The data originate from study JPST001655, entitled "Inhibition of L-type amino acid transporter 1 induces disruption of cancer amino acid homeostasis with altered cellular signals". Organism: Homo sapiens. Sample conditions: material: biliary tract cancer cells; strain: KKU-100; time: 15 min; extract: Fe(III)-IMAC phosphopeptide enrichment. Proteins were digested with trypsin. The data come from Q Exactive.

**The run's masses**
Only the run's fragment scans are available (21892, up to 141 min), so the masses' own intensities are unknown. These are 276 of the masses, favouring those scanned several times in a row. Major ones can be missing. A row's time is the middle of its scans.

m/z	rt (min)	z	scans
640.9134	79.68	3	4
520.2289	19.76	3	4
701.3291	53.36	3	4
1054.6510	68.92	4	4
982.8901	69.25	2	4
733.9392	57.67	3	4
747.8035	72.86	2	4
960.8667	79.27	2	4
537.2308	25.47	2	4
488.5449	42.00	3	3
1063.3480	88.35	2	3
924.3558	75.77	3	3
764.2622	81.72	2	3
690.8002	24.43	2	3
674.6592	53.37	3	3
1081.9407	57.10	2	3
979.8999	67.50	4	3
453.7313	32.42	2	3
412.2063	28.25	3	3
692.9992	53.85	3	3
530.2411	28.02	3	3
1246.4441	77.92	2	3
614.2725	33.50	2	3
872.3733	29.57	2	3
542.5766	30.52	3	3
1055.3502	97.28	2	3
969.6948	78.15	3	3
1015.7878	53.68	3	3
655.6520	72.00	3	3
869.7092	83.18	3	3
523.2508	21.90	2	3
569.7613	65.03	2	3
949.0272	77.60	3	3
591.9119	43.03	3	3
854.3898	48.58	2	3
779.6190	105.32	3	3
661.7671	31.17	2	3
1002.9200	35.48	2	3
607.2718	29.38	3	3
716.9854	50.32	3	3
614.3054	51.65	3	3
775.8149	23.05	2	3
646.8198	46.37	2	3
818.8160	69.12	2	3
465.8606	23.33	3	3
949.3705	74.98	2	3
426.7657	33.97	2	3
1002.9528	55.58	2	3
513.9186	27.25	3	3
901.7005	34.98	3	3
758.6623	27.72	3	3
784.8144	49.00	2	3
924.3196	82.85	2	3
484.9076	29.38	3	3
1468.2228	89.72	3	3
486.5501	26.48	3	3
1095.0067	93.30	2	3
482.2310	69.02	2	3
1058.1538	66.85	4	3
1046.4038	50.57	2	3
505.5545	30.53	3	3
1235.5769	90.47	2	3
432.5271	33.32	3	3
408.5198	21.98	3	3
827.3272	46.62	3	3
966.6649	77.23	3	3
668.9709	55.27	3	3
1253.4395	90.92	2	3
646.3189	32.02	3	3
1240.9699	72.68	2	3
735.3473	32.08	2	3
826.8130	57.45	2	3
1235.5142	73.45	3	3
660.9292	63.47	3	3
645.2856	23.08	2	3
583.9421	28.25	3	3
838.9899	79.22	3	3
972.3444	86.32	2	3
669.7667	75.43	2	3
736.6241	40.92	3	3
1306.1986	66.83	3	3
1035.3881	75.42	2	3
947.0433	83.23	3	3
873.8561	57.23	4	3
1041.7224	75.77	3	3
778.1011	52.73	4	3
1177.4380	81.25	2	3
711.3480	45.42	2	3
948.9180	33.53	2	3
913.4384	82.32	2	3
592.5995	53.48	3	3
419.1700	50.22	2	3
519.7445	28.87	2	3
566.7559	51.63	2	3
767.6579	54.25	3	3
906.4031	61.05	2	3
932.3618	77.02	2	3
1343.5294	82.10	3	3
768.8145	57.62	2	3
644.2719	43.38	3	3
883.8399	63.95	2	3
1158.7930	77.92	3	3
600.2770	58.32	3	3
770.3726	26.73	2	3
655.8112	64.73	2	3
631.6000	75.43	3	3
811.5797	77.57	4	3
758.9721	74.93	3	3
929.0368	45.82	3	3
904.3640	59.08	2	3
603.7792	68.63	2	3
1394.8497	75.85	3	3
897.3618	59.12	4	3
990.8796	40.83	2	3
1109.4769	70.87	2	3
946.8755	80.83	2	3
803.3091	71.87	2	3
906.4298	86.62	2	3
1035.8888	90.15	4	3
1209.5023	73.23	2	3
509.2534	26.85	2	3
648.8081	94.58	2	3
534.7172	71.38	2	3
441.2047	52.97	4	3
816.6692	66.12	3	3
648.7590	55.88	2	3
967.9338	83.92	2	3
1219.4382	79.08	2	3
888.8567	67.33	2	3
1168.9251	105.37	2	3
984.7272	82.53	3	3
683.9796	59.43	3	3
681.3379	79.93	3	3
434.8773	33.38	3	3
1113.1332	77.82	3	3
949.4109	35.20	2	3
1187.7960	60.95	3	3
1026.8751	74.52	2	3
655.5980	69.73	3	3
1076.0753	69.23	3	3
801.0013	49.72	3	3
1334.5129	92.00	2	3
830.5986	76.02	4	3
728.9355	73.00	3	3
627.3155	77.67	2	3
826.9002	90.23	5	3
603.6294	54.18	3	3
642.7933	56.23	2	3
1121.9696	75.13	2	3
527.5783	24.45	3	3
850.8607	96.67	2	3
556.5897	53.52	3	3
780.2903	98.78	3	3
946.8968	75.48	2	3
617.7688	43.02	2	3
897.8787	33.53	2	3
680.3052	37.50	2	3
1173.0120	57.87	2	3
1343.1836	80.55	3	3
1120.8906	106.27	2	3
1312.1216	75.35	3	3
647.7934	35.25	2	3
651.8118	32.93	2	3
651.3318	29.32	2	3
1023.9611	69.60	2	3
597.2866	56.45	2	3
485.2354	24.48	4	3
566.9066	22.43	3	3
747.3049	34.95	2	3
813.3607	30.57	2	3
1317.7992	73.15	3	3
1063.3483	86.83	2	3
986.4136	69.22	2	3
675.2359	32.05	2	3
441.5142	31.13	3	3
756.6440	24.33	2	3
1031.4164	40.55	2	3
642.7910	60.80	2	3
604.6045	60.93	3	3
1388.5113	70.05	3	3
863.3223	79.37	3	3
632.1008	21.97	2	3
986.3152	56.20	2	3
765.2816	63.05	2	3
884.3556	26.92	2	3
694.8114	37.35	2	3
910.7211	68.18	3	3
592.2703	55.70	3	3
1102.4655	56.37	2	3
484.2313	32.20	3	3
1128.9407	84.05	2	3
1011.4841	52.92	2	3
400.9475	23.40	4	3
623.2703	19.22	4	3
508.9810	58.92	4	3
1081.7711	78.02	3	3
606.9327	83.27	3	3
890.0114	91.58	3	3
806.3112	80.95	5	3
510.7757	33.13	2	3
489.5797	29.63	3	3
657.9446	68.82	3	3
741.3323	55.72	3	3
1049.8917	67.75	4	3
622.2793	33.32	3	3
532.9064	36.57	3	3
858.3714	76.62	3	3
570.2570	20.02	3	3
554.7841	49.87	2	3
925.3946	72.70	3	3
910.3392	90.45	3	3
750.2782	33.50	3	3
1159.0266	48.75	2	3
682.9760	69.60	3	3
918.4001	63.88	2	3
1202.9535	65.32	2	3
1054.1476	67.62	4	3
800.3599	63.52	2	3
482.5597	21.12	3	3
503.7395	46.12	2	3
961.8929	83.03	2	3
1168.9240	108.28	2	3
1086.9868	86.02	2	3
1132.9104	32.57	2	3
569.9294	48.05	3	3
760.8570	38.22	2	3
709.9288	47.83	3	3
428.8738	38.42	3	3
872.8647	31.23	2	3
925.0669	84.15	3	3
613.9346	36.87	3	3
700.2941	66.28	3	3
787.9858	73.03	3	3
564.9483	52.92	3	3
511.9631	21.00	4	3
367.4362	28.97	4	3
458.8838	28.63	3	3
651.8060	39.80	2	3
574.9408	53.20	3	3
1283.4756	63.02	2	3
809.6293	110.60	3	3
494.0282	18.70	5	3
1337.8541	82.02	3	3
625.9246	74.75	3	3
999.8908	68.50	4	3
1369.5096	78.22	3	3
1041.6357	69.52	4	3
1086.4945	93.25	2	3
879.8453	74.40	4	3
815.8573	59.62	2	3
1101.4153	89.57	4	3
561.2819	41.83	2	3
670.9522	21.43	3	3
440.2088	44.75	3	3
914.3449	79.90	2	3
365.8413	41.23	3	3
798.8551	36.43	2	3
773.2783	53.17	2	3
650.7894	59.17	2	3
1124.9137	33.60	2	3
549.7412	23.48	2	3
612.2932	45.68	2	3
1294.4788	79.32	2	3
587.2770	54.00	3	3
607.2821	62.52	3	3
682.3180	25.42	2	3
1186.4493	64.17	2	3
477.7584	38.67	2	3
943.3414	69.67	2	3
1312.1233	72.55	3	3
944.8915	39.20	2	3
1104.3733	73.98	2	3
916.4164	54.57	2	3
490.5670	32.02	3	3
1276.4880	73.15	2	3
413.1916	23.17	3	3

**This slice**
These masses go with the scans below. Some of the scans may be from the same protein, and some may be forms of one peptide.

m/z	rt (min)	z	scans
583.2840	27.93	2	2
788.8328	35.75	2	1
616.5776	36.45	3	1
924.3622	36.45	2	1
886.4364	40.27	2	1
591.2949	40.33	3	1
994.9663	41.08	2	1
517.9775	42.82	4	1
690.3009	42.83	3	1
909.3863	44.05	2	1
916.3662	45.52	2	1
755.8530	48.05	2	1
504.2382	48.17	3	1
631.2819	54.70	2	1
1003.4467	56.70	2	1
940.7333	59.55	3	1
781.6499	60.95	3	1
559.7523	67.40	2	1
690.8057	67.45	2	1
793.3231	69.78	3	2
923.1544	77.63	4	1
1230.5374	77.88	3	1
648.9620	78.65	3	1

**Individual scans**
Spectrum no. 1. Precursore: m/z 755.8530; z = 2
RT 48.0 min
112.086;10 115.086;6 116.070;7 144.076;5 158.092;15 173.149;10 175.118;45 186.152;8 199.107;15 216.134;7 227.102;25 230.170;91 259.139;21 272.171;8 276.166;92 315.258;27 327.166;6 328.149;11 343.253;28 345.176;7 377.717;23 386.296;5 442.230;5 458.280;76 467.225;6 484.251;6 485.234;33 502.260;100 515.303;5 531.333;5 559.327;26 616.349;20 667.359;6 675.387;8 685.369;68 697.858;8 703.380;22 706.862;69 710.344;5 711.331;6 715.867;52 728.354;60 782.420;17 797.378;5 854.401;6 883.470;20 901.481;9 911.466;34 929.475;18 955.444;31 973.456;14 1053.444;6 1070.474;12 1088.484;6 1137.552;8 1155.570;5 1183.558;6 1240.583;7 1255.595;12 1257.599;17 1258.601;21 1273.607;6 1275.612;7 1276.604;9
Interpreted peaks:
175.12: y1 +R
276.17: y2 +T
502.26: y4 +PE
728.35: y6 +PE
343.25: b1 +(tmt)-L
458.28: b2 +D
559.33: b3 +T
616.35: b4 +G
158.09: y1-17
259.14: y2-17
484.25: y4-18
485.23: y4-17
710.34: y6-18
711.33: y6-17
797.38: y7-98
854.40: y8-98
955.44: y9-98
1070.47: y10-98
685.37: b5-98
782.42: b6-98
911.47: b7-98
1088.48: b8-18
1137.55: b9-98
315.26: a1
531.33: a3
706.86: precursor-98(2+)
199.11: int. PE-28
227.10: int. PE
328.15: int. PET
112.09: imm R-17
230.17: tag ion
Best match: (tmt)-LDTGS(ph)PEPETR, 99%

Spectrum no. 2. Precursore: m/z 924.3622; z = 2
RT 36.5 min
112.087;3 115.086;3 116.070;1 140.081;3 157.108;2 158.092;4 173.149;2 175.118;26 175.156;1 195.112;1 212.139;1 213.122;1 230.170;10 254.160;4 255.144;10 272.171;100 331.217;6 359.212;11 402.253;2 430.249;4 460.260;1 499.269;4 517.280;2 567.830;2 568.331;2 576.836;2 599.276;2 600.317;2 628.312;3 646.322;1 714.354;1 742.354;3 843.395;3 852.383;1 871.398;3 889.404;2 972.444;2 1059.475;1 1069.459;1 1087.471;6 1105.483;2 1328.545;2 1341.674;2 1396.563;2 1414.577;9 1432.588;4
Interpreted peaks:
175.12: y1 +R
272.17: y2 +P
359.21: b1 +(tmt)-E
430.25: b2 +A
517.28: b3 +S
646.32: b4 +E
889.40: b6 +NE
157.11: y1-18
158.09: y1-17
254.16: y2-18
255.14: y2-17
599.28: y5-64
499.27: b3-18
628.31: b4-18
742.35: b5-18
871.40: b6-18
972.44: b7-98
1087.47: b8-98
331.22: a1
402.25: a2
112.09: imm R-17
230.17: tag ion
Best match: (tmt)-EASENET(ph)DM(ox)EDPR, 99%

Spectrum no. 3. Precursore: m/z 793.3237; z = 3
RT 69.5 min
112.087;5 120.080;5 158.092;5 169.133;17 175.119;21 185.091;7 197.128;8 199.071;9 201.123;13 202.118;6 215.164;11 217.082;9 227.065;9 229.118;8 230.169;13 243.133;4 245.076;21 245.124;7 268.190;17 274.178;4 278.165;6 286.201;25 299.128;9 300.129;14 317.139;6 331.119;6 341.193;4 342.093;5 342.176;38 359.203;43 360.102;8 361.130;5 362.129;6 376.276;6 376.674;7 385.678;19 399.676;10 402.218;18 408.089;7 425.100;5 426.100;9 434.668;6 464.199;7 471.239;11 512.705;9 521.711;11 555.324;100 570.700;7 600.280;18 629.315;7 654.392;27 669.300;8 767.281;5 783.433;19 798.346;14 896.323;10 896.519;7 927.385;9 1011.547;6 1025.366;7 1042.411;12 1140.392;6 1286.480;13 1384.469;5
Interpreted peaks:
175.12: y1 +R
359.20: y3 +PS
555.32: y5 +PV
278.17: y5(2+)
654.39: y6 +V
783.43: y7 +E
896.52: y8 +L
1011.55: y9 +D
402.22: b2 +(tmt)-GD
158.09: y1-17
245.12: y2-17
341.19: y3-18
342.18: y3-17
471.24: b3-98
600.28: b4-98
767.28: b5-98
896.32: b6-98
1025.37: b7-98
1140.39: b8-98
1384.47: b10-98
169.13: int. VP-28
185.09: int. PS
197.13: int. VP
201.12: int. DL-28
217.08: int. ED-28
227.07: int. ED-18
229.12: int. DL
243.13: int. LE
245.08: int. ED
342.09: int. DED-18
360.10: int. DED
112.09: imm R-17
230.17: tag ion
Best match: (tmt)-GDS(ph)ES(ph)EEDEDLEVPVPSR, 99%

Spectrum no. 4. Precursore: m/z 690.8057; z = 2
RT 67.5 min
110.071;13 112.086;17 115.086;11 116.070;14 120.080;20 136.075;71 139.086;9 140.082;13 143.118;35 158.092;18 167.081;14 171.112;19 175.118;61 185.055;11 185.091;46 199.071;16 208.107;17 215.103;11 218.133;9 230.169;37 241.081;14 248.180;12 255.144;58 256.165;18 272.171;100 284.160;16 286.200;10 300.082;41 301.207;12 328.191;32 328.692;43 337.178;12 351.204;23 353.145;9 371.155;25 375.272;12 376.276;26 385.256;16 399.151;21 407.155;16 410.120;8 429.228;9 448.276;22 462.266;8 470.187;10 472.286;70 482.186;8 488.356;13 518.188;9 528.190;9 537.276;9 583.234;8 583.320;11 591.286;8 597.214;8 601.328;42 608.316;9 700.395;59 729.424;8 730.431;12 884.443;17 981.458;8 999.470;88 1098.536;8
Interpreted peaks:
175.12: y1 +R
272.17: y2 +P
385.26: y3 +L
472.29: y4 +S
601.33: y5 +E
700.40: y6 +V
185.09: b2 +(ac)-AA
284.16: b3 +V
158.09: y1-17
255.14: y2-17
583.32: y5-18
884.44: y8-98
999.47: y9-98
1098.54: y10-98
167.08: b2-18
583.23: b6-98
256.17: a3
143.12: int. AV-28
171.11: int. AV
215.10: int. VD
112.09: imm R-17
Best match: (ac)-AAVDS(ph)DVESLPR, 99%

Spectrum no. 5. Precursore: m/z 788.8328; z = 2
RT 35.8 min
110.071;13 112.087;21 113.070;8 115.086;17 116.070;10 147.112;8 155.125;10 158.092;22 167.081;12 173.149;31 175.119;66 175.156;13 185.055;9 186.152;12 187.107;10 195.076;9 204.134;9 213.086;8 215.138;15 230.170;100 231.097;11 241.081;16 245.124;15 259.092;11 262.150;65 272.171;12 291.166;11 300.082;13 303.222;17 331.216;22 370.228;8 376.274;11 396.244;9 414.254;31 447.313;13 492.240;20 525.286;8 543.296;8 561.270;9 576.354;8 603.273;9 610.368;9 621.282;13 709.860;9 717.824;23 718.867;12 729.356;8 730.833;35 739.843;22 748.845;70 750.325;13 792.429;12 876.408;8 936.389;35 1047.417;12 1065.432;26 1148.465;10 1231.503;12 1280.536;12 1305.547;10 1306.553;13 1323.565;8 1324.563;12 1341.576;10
Interpreted peaks:
175.12: y1 +R
262.15: y2 +S
492.24: y4 +TE
621.28: y5 +E
750.33: y6 +E
936.39: y8 +GE
1065.43: y9 +E
331.22: b1 +(tmt)-T
158.09: y1-17
245.12: y2-17
603.27: y5-18
1047.42: y9-18
1148.47: y10-98
414.25: b2-98
543.30: b3-98
729.36: b5-98
303.22: a1
739.84: precursor-98(2+)
112.09: imm R-17
230.17: tag ion
Best match: (tmt)-TT(ph)EGEEETESR, 99%

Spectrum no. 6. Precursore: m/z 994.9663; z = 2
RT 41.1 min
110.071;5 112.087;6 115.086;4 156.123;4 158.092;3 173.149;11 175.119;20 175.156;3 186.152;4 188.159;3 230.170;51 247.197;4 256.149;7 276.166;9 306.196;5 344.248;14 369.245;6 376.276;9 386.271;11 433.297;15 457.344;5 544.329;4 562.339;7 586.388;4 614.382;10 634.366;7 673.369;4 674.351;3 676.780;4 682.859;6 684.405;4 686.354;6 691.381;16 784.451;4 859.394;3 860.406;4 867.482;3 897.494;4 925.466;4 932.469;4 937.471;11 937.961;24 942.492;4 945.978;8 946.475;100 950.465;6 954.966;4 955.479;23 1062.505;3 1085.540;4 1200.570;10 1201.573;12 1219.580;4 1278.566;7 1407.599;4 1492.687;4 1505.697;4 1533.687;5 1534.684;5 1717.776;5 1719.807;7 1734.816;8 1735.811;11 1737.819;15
Interpreted peaks:
376.28: y1 +K(tmt)
433.30: y2 +G
562.34: y3 +E
691.38: y4 +E
950.47: y7 +SGD
386.27: b1 +(tmt)-R
614.38: b3 +VE
544.33: y3-18
673.37: y4-18
674.35: y4-17
1085.54: b8-98
1200.57: b9-98
457.34: a2
586.39: a3
945.98: precursor-98(2+)
112.09: imm R-17
230.17: tag ion
1201.57: b9-98 13C
Best match: (tmt)-RVES(ph)EESGDEEGK(tmt), 95%

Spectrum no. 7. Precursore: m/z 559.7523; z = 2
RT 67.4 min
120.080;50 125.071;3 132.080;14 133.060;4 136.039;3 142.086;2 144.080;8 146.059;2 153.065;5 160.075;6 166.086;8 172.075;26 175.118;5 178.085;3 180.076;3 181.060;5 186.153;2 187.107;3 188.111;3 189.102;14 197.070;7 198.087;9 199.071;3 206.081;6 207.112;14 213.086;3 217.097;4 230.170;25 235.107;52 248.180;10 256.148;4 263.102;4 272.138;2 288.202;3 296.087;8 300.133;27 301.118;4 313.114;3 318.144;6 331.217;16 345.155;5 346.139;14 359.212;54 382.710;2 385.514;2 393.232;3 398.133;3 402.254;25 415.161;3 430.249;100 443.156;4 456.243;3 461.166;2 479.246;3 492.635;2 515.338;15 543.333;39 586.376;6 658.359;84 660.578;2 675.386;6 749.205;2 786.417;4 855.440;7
Interpreted peaks:
166.09: y1 +F
359.21: b1 +(tmt)-E
430.25: b2 +A
543.33: b3 +L
658.36: b4 +D
786.42: b5 +Q
235.11: y2-98
855.44: b6-98
331.22: a1
402.25: a2
515.34: a3
120.08: imm F
230.17: tag ion
Best match: (tmt)-EALDQS(ph)F, 99%

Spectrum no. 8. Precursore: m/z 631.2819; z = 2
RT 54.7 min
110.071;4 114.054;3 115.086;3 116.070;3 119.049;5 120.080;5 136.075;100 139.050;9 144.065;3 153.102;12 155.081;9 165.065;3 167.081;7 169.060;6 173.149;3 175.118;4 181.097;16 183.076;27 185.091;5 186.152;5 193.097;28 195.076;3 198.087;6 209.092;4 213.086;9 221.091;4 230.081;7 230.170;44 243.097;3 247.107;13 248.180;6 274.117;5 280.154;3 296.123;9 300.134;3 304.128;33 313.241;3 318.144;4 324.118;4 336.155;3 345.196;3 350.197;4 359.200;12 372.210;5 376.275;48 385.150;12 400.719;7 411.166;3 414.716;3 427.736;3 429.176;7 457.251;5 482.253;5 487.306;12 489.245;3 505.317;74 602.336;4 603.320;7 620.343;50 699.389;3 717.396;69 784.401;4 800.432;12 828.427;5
Interpreted peaks:
376.28: y1 +K(tmt)
505.32: y2 +E
620.34: y3 +D
717.40: y4 +P
359.20: y4(2+)
144.07: b1 +(ac)-T
487.31: y2-18
602.34: y3-18
603.32: y3-17
699.39: y4-18
350.20: y4-18(2+)
800.43: y5-98
400.72: y5-98(2+)
482.25: y6-98(2+)
183.08: b2-18
116.07: a1
336.16: a3
185.09: int. PD-28
193.10: int. GY-28
213.09: int. PD
221.09: int. GY
136.08: imm Y
230.17: tag ion
Best match: (ac)-TGYT(ph)PDEK(tmt), 99%

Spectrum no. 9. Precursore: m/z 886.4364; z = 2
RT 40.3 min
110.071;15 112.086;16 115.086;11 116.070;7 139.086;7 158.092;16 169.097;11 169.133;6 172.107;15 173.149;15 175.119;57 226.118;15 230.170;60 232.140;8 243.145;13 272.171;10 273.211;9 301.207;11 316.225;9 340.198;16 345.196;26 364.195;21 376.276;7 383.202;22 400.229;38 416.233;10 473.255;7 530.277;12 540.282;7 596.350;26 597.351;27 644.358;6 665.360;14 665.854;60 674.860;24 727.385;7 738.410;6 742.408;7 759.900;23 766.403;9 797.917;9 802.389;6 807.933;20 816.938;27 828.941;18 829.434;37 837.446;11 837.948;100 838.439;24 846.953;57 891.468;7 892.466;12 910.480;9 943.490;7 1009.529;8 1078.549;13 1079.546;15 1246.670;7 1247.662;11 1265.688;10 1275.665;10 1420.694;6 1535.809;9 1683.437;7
Interpreted peaks:
175.12: y1 +R
232.14: y2 +G
400.23: y4 +PA
596.35: y6 +PV
345.20: b1 +(tmt)-D
416.23: b2 +A
473.26: b3 +G
530.28: b4 +G
1009.53: b8
158.09: y1-17
383.20: y4-17
891.47: y9-98
766.40: b6-17
1078.55: b9-98
837.45: precursor-98(2+)
226.12: int. PAG
112.09: imm R-17
230.17: tag ion
1079.55: b9-98 13C
Best match: (tmt)-DAGGPRPES(ph)PVPAGR, 99%

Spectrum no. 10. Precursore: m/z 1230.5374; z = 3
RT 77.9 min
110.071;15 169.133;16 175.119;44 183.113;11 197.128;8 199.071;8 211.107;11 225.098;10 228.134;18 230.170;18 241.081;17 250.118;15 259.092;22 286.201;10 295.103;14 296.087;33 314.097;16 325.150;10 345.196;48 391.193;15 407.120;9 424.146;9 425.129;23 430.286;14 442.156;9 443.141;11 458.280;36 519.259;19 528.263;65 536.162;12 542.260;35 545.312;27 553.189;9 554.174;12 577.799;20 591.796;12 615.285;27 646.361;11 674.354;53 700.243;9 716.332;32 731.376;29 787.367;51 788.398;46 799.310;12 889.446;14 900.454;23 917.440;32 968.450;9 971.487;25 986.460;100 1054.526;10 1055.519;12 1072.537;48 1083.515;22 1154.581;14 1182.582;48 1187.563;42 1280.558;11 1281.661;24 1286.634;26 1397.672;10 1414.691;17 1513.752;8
Interpreted peaks:
175.12: y1 +R
391.19: y3 +TD
615.29: y5 +SH
716.33: y6 +T
787.37: y7 +A
900.45: y8 +L
971.49: y9 +A
1072.54: y10 +T
1187.56: y11 +D
1286.63: y12 +V
1414.69: y13 +Q
1513.75: y14 +V
345.20: b1 +(tmt)-D
458.28: b2 +I
545.31: b3 +S
674.35: b4 +E
731.38: b5 +G
788.40: b6 +G
917.44: b7 +E
1280.56: b10 +S(ph)PV
1054.53: y10-18
1055.52: y10-17
1397.67: y13-17
986.46: b8-98
1083.52: b9-98
1182.58: b10-98
1281.66: b11-98
430.29: a2
646.36: a4
889.45: a7
169.13: int. PV-28
197.13: int. PV
225.10: int. SH
228.13: int. VQ
241.08: int. EE-18
259.09: int. EE
110.07: imm H
230.17: tag ion
Best match: (tmt)-DISEGGES(ph)PVVQS(ph)DEEEVQVDTALATSHTDR, 99%

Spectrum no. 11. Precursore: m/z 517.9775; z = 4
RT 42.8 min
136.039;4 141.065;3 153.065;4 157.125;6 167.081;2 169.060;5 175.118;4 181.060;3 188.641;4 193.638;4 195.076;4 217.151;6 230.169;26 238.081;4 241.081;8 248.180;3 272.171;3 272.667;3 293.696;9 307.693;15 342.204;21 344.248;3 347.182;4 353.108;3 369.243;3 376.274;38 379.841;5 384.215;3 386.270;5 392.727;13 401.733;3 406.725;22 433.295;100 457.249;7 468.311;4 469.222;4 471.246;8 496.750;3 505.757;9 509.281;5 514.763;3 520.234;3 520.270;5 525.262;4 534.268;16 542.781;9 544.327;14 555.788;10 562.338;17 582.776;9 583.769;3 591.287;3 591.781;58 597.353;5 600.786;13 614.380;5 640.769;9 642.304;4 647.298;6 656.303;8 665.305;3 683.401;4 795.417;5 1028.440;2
Relative to scan 6, this peptide measures about 79.96 Da heavier. The peaks in common include that scan's b1, b3, y1, y2 and y3.
Interpreted peaks:
376.27: y1 +K(tmt)
188.64: y1(2+)
433.30: y2 +G
217.15: y2(2+)
562.34: y3 +E
386.27: b1 +(tmt)-R
193.64: b1(2+)
614.38: b3 +VE
307.69: b3(2+)
520.23: b6(2+) +S(ph)EE
544.33: y3-18
272.67: y3-18(2+)
468.31: b2-17
597.35: b3-17
683.40: b4-98
342.20: b4-98(2+)
406.73: b5-98(2+)
471.25: b6-98(2+)
640.77: b9-98(2+)
230.17: tag ion
Best match: (tmt)-RVES(ph)EES(ph)GDEEGK(tmt), 99%

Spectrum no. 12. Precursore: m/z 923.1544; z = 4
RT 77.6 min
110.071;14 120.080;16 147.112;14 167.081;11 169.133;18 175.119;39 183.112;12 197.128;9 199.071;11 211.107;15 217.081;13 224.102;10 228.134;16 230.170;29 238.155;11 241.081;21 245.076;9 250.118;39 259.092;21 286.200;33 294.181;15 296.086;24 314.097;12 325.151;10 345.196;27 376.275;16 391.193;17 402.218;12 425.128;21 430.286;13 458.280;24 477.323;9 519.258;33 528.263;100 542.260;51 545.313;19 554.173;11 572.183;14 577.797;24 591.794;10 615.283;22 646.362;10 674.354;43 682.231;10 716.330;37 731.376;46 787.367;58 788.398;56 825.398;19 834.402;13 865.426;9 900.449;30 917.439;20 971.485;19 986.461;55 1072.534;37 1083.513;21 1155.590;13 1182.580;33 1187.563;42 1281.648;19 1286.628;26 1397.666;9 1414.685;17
Same neutral mass as scan 10, at another charge and at about the same time. Shared peaks include that scan's y6, y7, y8, y9, y10, y11, y12 and y13.
Interpreted peaks:
175.12: y1 +R
391.19: y3 +TD
615.28: y5 +SH
716.33: y6 +T
787.37: y7 +A
900.45: y8 +L
971.49: y9 +A
1072.53: y10 +T
1187.56: y11 +D
1286.63: y12 +V
1414.69: y13 +Q
345.20: b1 +(tmt)-D
458.28: b2 +I
545.31: b3 +S
674.35: b4 +E
731.38: b5 +G
788.40: b6 +G
917.44: b7 +E
1397.67: y13-17
986.46: b8-98
1083.51: b9-98
1182.58: b10-98
1281.65: b11-98
430.29: a2
646.36: a4
169.13: int. PV-28
197.13: int. PV
199.07: int. SE-18
217.08: int. SE
228.13: int. VQ
241.08: int. EE-18
245.08: int. DE
259.09: int. EE
110.07: imm H
230.17: tag ion
Best match: (tmt)-DISEGGES(ph)PVVQS(ph)DEEEVQVDTALATSHTDR, 99%

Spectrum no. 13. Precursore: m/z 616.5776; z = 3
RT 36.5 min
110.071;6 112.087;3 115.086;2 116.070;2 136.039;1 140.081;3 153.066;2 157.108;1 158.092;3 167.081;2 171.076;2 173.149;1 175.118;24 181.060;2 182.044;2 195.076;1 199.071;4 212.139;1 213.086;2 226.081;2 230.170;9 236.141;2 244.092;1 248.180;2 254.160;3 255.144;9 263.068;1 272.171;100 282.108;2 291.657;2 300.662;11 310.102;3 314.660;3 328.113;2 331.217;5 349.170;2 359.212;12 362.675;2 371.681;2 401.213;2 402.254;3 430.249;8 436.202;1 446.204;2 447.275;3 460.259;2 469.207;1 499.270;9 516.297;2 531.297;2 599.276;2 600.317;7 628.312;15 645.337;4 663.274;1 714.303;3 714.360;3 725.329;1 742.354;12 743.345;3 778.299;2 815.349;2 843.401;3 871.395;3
The same neutral mass as scan 2, in a different charge state and at about the same time. A modification may sit on another residue here, which would move the fragments between the two sites. The peaks in common include scan 2's b1, b2, y1 and y2.
Interpreted peaks:
175.12: y1 +R
272.17: y2 +P
663.27: y5 +M(ox)ED
778.30: y6 +D
359.21: b1 +(tmt)-E
430.25: b2 +A
157.11: y1-18
158.09: y1-17
254.16: y2-18
255.14: y2-17
599.28: y5-64
714.30: y6-64
815.35: y7-64
499.27: b3-98
628.31: b4-98
742.35: b5-98
871.40: b6-98
331.22: a1
402.25: a2
213.09: int. DP
226.08: int. EN-18
244.09: int. EN
263.07: int. DM(ox)
112.09: imm R-17
230.17: tag ion
Best match: (tmt)-EAS(ph)ENETDM(ox)EDPR, 99%

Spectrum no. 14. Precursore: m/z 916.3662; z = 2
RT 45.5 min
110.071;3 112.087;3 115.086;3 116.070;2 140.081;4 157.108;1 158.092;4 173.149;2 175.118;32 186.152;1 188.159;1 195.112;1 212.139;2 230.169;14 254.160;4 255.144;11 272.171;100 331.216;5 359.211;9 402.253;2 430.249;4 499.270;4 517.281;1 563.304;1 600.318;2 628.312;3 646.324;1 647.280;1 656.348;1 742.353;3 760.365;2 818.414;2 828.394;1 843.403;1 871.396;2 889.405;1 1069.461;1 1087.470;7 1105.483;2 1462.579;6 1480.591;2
Against scan 2, the neutral mass is about 15.99 Da lighter. Recurring here: that scan's b1, b2, b3, b4, b6, y1 and y2.
Interpreted peaks:
175.12: y1 +R
272.17: y2 +P
647.28: y5 +MED
359.21: b1 +(tmt)-E
430.25: b2 +A
517.28: b3 +S
646.32: b4 +E
760.37: b5 +N
889.41: b6 +E
157.11: y1-18
158.09: y1-17
254.16: y2-18
255.14: y2-17
499.27: b3-18
628.31: b4-18
742.35: b5-18
871.40: b6-18
1087.47: b8-98
1462.58: b11-98
331.22: a1
402.25: a2
112.09: imm R-17
230.17: tag ion
Best match: (tmt)-EASENET(ph)DMEDPR, 99%

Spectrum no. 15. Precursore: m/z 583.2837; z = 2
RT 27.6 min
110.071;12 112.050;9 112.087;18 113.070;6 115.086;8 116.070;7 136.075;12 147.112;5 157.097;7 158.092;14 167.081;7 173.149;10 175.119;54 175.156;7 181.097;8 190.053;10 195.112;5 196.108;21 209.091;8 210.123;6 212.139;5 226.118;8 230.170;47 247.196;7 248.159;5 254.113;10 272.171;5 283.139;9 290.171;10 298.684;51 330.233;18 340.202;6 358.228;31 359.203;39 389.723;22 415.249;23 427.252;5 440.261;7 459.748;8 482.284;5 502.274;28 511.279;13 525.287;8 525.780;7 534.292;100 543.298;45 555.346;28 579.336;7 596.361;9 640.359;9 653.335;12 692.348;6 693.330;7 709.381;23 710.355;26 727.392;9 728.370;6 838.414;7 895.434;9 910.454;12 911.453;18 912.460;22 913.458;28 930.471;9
Interpreted peaks:
175.12: y1 +R
359.20: y3 +PS
358.23: b1 +(tmt)-Q
415.25: b2 +G
640.36: b5 +PAG
158.09: y1-17
653.34: y7-98
710.36: y8-98
709.38: b6-98
330.23: a1
534.29: precursor-98(2+)
226.12: int. GPA
283.14: int. GPAG
112.09: imm R-17
230.17: tag ion
Best match: (tmt)-QGPAGS(ph)PSR, 95%

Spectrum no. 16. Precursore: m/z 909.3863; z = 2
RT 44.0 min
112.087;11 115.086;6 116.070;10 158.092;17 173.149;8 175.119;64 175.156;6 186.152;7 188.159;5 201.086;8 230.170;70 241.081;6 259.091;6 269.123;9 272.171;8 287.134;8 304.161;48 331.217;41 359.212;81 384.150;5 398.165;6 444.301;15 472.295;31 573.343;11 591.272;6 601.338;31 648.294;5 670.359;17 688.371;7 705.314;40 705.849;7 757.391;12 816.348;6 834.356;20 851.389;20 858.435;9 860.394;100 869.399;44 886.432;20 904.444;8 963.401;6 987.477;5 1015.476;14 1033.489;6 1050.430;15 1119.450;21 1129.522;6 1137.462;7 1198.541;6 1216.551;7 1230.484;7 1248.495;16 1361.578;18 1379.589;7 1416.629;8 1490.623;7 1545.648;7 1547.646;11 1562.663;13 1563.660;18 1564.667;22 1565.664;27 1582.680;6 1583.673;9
Interpreted peaks:
175.12: y1 +R
304.16: y2 +E
591.27: y5 +SAE
648.29: y6 +G
705.31: y7 +G
834.36: y8 +E
963.40: y9 +E
1050.43: y10 +S
359.21: b1 +(tmt)-E
472.30: b2 +L
601.34: b3 +E
158.09: y1-17
287.13: y2-17
816.35: y8-18
1119.45: y11-98
1248.50: y12-98
1361.58: y13-98
670.36: b4-98
757.39: b5-98
886.43: b6-98
1015.48: b7-98
1129.52: b9-98
1216.55: b10-98
1416.63: b12-98
331.22: a1
444.30: a2
573.34: a3
860.39: precursor-98(2+)
201.09: int. AE
241.08: int. EE-18
259.09: int. EE
112.09: imm R-17
230.17: tag ion
Best match: (tmt)-ELES(ph)SEEGGSAEER, 60%; or (tmt)-ELESS(ph)EEGGSAEER, 40%
These differ only in where the modification sits.

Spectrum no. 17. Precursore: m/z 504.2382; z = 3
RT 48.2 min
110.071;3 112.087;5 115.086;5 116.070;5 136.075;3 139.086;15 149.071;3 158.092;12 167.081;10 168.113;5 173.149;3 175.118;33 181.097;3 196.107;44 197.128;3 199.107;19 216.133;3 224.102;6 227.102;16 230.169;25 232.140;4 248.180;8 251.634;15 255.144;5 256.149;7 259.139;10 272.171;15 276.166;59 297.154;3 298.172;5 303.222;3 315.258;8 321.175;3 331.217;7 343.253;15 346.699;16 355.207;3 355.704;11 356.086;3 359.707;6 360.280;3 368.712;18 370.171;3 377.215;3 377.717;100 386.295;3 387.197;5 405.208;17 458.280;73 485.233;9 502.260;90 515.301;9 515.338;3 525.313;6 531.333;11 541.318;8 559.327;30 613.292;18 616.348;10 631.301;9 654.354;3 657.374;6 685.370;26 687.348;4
Same neutral mass as scan 1, at another charge and at about the same time. Shared peaks include scan 1's b1, b2, b3, b4, y1, y2 and y4.
Interpreted peaks:
175.12: y1 +R
276.17: y2 +T
405.21: y3 +E
502.26: y4 +P
251.63: y4(2+)
631.30: y5 +E
343.25: b1 +(tmt)-L
458.28: b2 +D
559.33: b3 +T
616.35: b4 +G
158.09: y1-17
259.14: y2-17
387.20: y3-18
485.23: y4-17
613.29: y5-18
541.32: b3-18
685.37: b5-98
315.26: a1
531.33: a3
199.11: int. PE-28
227.10: int. PE
112.09: imm R-17
230.17: tag ion
Best match: (tmt)-LDTGS(ph)PEPETR, 99%

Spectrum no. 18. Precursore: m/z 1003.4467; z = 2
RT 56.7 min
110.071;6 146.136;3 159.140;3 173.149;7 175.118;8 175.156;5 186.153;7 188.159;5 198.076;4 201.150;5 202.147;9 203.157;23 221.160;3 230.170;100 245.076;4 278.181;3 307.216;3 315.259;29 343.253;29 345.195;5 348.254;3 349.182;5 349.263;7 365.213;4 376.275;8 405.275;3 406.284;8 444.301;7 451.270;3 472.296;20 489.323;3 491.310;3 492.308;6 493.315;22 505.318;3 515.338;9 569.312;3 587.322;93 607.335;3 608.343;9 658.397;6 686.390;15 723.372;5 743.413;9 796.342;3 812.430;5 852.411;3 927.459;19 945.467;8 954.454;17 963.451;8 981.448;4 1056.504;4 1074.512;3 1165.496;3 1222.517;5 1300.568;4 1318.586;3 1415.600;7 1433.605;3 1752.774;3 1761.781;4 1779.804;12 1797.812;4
Interpreted peaks: no ion series assigned
Best match: none found

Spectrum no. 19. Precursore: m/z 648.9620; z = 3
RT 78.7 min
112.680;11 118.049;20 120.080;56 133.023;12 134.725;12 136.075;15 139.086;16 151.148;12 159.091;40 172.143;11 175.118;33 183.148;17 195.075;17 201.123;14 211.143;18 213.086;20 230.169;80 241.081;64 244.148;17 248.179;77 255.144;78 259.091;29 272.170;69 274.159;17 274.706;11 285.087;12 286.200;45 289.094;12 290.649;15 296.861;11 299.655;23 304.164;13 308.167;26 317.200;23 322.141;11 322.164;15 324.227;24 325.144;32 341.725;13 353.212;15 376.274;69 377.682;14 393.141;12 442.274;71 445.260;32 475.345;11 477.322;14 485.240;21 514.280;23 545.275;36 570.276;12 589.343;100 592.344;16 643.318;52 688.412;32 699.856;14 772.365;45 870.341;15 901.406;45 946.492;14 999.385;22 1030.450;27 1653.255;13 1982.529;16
Interpreted peaks:
175.12: y1 +R
272.17: y2 +P
442.27: y4 +GI
589.34: y5 +F
688.41: y6 +V
946.49: y8 +EE
317.20: b1 +(tmt)-S
445.26: b2 +Q
870.34: b5 +S(ph)EE
999.39: b6 +E
255.14: y2-17
514.28: b3-98
643.32: b4-98
772.37: b5-98
901.41: b6-98
1030.45: b7-98
183.15: int. IP-28
211.14: int. IP
241.08: int. EE-18
259.09: int. EE
304.16: int. VFG
120.08: imm F
230.17: tag ion
Best match: (tmt)-SQS(ph)EEEEEVFGIPR, 99%

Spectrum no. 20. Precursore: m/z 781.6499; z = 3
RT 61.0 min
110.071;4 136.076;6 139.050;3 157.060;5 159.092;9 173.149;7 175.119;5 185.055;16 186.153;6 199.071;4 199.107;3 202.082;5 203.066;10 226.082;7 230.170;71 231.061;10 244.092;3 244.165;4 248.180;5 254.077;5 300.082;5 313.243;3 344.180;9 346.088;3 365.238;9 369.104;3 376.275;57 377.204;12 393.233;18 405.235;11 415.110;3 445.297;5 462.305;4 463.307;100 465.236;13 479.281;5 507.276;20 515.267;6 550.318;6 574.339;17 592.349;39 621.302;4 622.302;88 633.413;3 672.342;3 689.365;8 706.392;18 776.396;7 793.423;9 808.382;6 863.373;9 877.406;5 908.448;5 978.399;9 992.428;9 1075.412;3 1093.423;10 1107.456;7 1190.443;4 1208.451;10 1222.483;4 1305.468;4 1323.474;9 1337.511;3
Interpreted peaks:
376.28: y1 +K(tmt)
463.31: y2 +S
592.35: y3 +E
706.39: y4 +N
793.42: y5 +S
908.45: y6 +D
393.23: b1 +(tmt)-Y
507.28: b2 +N
622.30: b3 +D
808.38: b4 +W
445.30: y2-18
574.34: y3-18
689.37: y4-17
776.40: y5-17
877.41: b5-98
992.43: b6-98
1107.46: b7-98
1222.48: b8-98
1337.51: b9-98
365.24: a1
479.28: a2
185.06: int. DS-18
202.08: int. SN
203.07: int. DS
226.08: int. NE-18
231.06: int. DD
244.09: int. NE
346.09: int. DDD
136.08: imm Y
159.09: imm W
230.17: tag ion
Best match: (tmt)-YNDWS(ph)DDDDDSNESK(tmt), 99%

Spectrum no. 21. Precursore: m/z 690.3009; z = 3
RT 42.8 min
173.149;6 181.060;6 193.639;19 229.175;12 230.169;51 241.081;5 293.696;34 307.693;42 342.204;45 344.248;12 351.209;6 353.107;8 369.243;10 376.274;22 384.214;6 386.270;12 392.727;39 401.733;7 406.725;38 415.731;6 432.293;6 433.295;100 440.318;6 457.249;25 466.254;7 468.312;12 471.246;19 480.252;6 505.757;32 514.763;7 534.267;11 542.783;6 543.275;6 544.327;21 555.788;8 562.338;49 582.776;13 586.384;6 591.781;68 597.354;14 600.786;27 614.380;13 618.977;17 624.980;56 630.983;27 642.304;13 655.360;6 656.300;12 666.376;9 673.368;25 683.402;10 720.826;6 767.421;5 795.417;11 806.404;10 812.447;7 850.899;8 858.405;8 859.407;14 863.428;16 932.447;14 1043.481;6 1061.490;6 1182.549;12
Same neutral mass as scan 11, at another charge and at about the same time. Recurring here: that scan's b1, b1(2+), b3, b3(2+), y1, y2 and y3.
Interpreted peaks:
376.27: y1 +K(tmt)
433.30: y2 +G
562.34: y3 +E
806.40: y5 +DE
863.43: y6 +G
386.27: b1 +(tmt)-R
193.64: b1(2+)
614.38: b3 +VE
307.69: b3(2+)
544.33: y3-18
673.37: y4-18
932.45: y7-98
1061.49: y8-98
468.31: b2-17
597.35: b3-17
683.40: b4-98
342.20: b4-98(2+)
812.45: b5-98
406.73: b5-98(2+)
471.25: b6-98(2+)
586.38: a3
230.17: tag ion
Best match: (tmt)-RVES(ph)EES(ph)GDEEGK(tmt), 99%

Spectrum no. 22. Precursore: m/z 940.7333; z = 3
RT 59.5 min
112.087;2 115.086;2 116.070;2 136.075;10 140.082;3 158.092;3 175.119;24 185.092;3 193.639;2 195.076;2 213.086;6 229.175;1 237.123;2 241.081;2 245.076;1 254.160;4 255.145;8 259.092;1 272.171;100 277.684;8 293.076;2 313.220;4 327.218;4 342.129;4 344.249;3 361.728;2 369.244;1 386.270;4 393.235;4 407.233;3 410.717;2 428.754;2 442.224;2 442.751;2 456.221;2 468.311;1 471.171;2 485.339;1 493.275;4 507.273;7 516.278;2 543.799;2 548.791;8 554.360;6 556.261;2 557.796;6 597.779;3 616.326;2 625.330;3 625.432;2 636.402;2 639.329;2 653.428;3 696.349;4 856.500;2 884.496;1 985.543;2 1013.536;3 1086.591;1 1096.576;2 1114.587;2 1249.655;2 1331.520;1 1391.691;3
Interpreted peaks:
175.12: y1 +R
272.17: y2 +P
1331.52: y11
386.27: b1 +(tmt)-R
193.64: b1(2+)
485.34: b2 +V
456.22: b5(2+) +S(ph)VC(cam)
556.26: b7(2+) +AE
158.09: y1-17
254.16: y2-18
255.15: y2-17
468.31: b2-17
554.36: b3-98
277.68: b3-98(2+)
653.43: b4-98
327.22: b4-98(2+)
407.23: b5-98(2+)
884.50: b6-98
442.75: b6-98(2+)
1013.54: b7-98
507.27: b7-98(2+)
1114.59: b8-98
557.80: b8-98(2+)
597.78: b8-18(2+)
639.33: b9-98(2+)
1391.69: b10-98
696.35: b10-98(2+)
185.09: int. PD-28
213.09: int. PD
241.08: int. EE-18
245.08: int. DE
259.09: int. EE
342.13: int. PDE
471.17: int. PDEE
112.09: imm R-17
136.08: imm Y
Best match: (tmt)-RVS(ph)VC(cam)AETYNPDEEEEDTDPR, 99%

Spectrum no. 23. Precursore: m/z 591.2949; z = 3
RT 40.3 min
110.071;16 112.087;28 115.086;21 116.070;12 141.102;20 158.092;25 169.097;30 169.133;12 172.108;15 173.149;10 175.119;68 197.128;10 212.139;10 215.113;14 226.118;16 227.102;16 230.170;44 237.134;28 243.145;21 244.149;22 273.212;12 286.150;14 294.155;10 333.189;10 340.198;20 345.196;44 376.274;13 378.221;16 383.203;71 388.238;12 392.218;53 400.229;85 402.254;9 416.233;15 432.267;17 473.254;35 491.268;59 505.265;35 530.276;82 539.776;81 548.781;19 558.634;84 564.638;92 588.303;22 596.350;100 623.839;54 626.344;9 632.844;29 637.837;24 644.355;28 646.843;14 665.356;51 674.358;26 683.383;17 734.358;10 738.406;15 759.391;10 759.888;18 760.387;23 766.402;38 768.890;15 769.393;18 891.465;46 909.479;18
Same neutral mass as scan 9, at another charge and at about the same time. Shared peaks include that scan's b1, b2, b3, b4, y1, y4 and y6.
Interpreted peaks:
175.12: y1 +R
400.23: y4 +PAG
596.35: y6 +PV
345.20: b1 +(tmt)-D
416.23: b2 +A
473.25: b3 +G
530.28: b4 +G
392.22: b6(2+) +PR
505.27: b8(2+) +PE
158.09: y1-17
215.11: y2-17
286.15: y3-17
383.20: y4-17
333.19: y7-98(2+)
891.47: y9-98
665.36: y14-98(2+)
766.40: b6-17
539.78: b9-98(2+)
588.30: b10-98(2+)
637.84: b11-98(2+)
388.24: a2
558.63: precursor-98(3+)
141.10: int. PA-28
169.10: int. PA
169.13: int. PV-28
197.13: int. PV
226.12: int. PAG
227.10: int. PE
112.09: imm R-17
230.17: tag ion
Best match: (tmt)-DAGGPRPES(ph)PVPAGR, 99%

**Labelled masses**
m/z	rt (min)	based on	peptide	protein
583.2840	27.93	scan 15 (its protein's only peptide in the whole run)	(tmt)-QGPAGS(ph)PSR	TELO2 (rests on one peptide)
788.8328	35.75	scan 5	(tmt)-TT(ph)EGEEETESR	SYNE2
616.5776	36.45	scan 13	(tmt)-EAS(ph)ENETDM(ox)EDPR	SYNE2
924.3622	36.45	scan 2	(tmt)-EASENET(ph)DM(ox)EDPR	SYNE2
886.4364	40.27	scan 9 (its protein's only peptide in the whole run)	(tmt)-DAGGPRPES(ph)PVPAGR	PTDSS2 (rests on one peptide)
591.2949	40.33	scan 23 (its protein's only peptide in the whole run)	(tmt)-DAGGPRPES(ph)PVPAGR	PTDSS2 (rests on one peptide)
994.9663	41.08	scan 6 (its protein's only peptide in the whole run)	(tmt)-RVES(ph)EESGDEEGK(tmt)	PPP1R7 (rests on one peptide)
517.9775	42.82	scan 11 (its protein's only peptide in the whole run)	(tmt)-RVES(ph)EES(ph)GDEEGK(tmt)	PPP1R7 (rests on one peptide)
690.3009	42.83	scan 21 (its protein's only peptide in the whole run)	(tmt)-RVES(ph)EES(ph)GDEEGK(tmt)	PPP1R7 (rests on one peptide)
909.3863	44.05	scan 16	(tmt)-ELES(ph)SEEGGSAEER (site uncertain)	C17orf75
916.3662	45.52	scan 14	(tmt)-EASENET(ph)DMEDPR	SYNE2
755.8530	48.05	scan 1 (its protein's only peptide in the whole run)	(tmt)-LDTGS(ph)PEPETR	ICE1 (rests on one peptide)
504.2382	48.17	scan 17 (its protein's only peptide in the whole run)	(tmt)-LDTGS(ph)PEPETR	ICE1 (rests on one peptide)
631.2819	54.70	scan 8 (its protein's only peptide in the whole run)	(ac)-TGYT(ph)PDEK(tmt)	NDUFB6 (rests on one peptide)
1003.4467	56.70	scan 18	not assigned	-
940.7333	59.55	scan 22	(tmt)-RVS(ph)VC(cam)AETYNPDEEEEDTDPR	PRKAR2A
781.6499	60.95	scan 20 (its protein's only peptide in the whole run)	(tmt)-YNDWS(ph)DDDDDSNESK(tmt)	ARMCX3 (rests on one peptide)
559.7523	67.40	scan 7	(tmt)-EALDQS(ph)F	C17orf75
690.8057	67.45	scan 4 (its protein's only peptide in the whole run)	(ac)-AAVDS(ph)DVESLPR	TUT1 (rests on one peptide)
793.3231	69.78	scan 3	(tmt)-GDS(ph)ES(ph)EEDEDLEVPVPSR	PRKAR2A
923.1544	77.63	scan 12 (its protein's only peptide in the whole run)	(tmt)-DISEGGES(ph)PVVQS(ph)DEEEVQVDTALATSHTDR	DTNBP1 (rests on one peptide)
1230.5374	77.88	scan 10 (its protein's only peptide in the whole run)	(tmt)-DISEGGES(ph)PVVQS(ph)DEEEVQVDTALATSHTDR	DTNBP1 (rests on one peptide)
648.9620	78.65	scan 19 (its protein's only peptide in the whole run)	(tmt)-SQS(ph)EEEEEVFGIPR	CRACR2A (rests on one peptide)

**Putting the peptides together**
- Scans 2, 5, 13 and 14: 2 peptides of Nesprin-2 (SYNE2, Q8WXH0). These scans cover residues 6359-6371 and 6807-6817 of its 6885 residues.
- Scans 3 and 22: 2 peptides of cAMP-dependent protein kinase type II-alpha regulatory subunit (PRKAR2A, P13861). These scans cover residues 76-93 and 97-117 of its 404 residues.
- Scans 7 and 16: 2 peptides of Protein Njmu-R1 (C17orf75, Q9HAS0). These scans cover residues 15-28 and 390-396 of its 396 residues.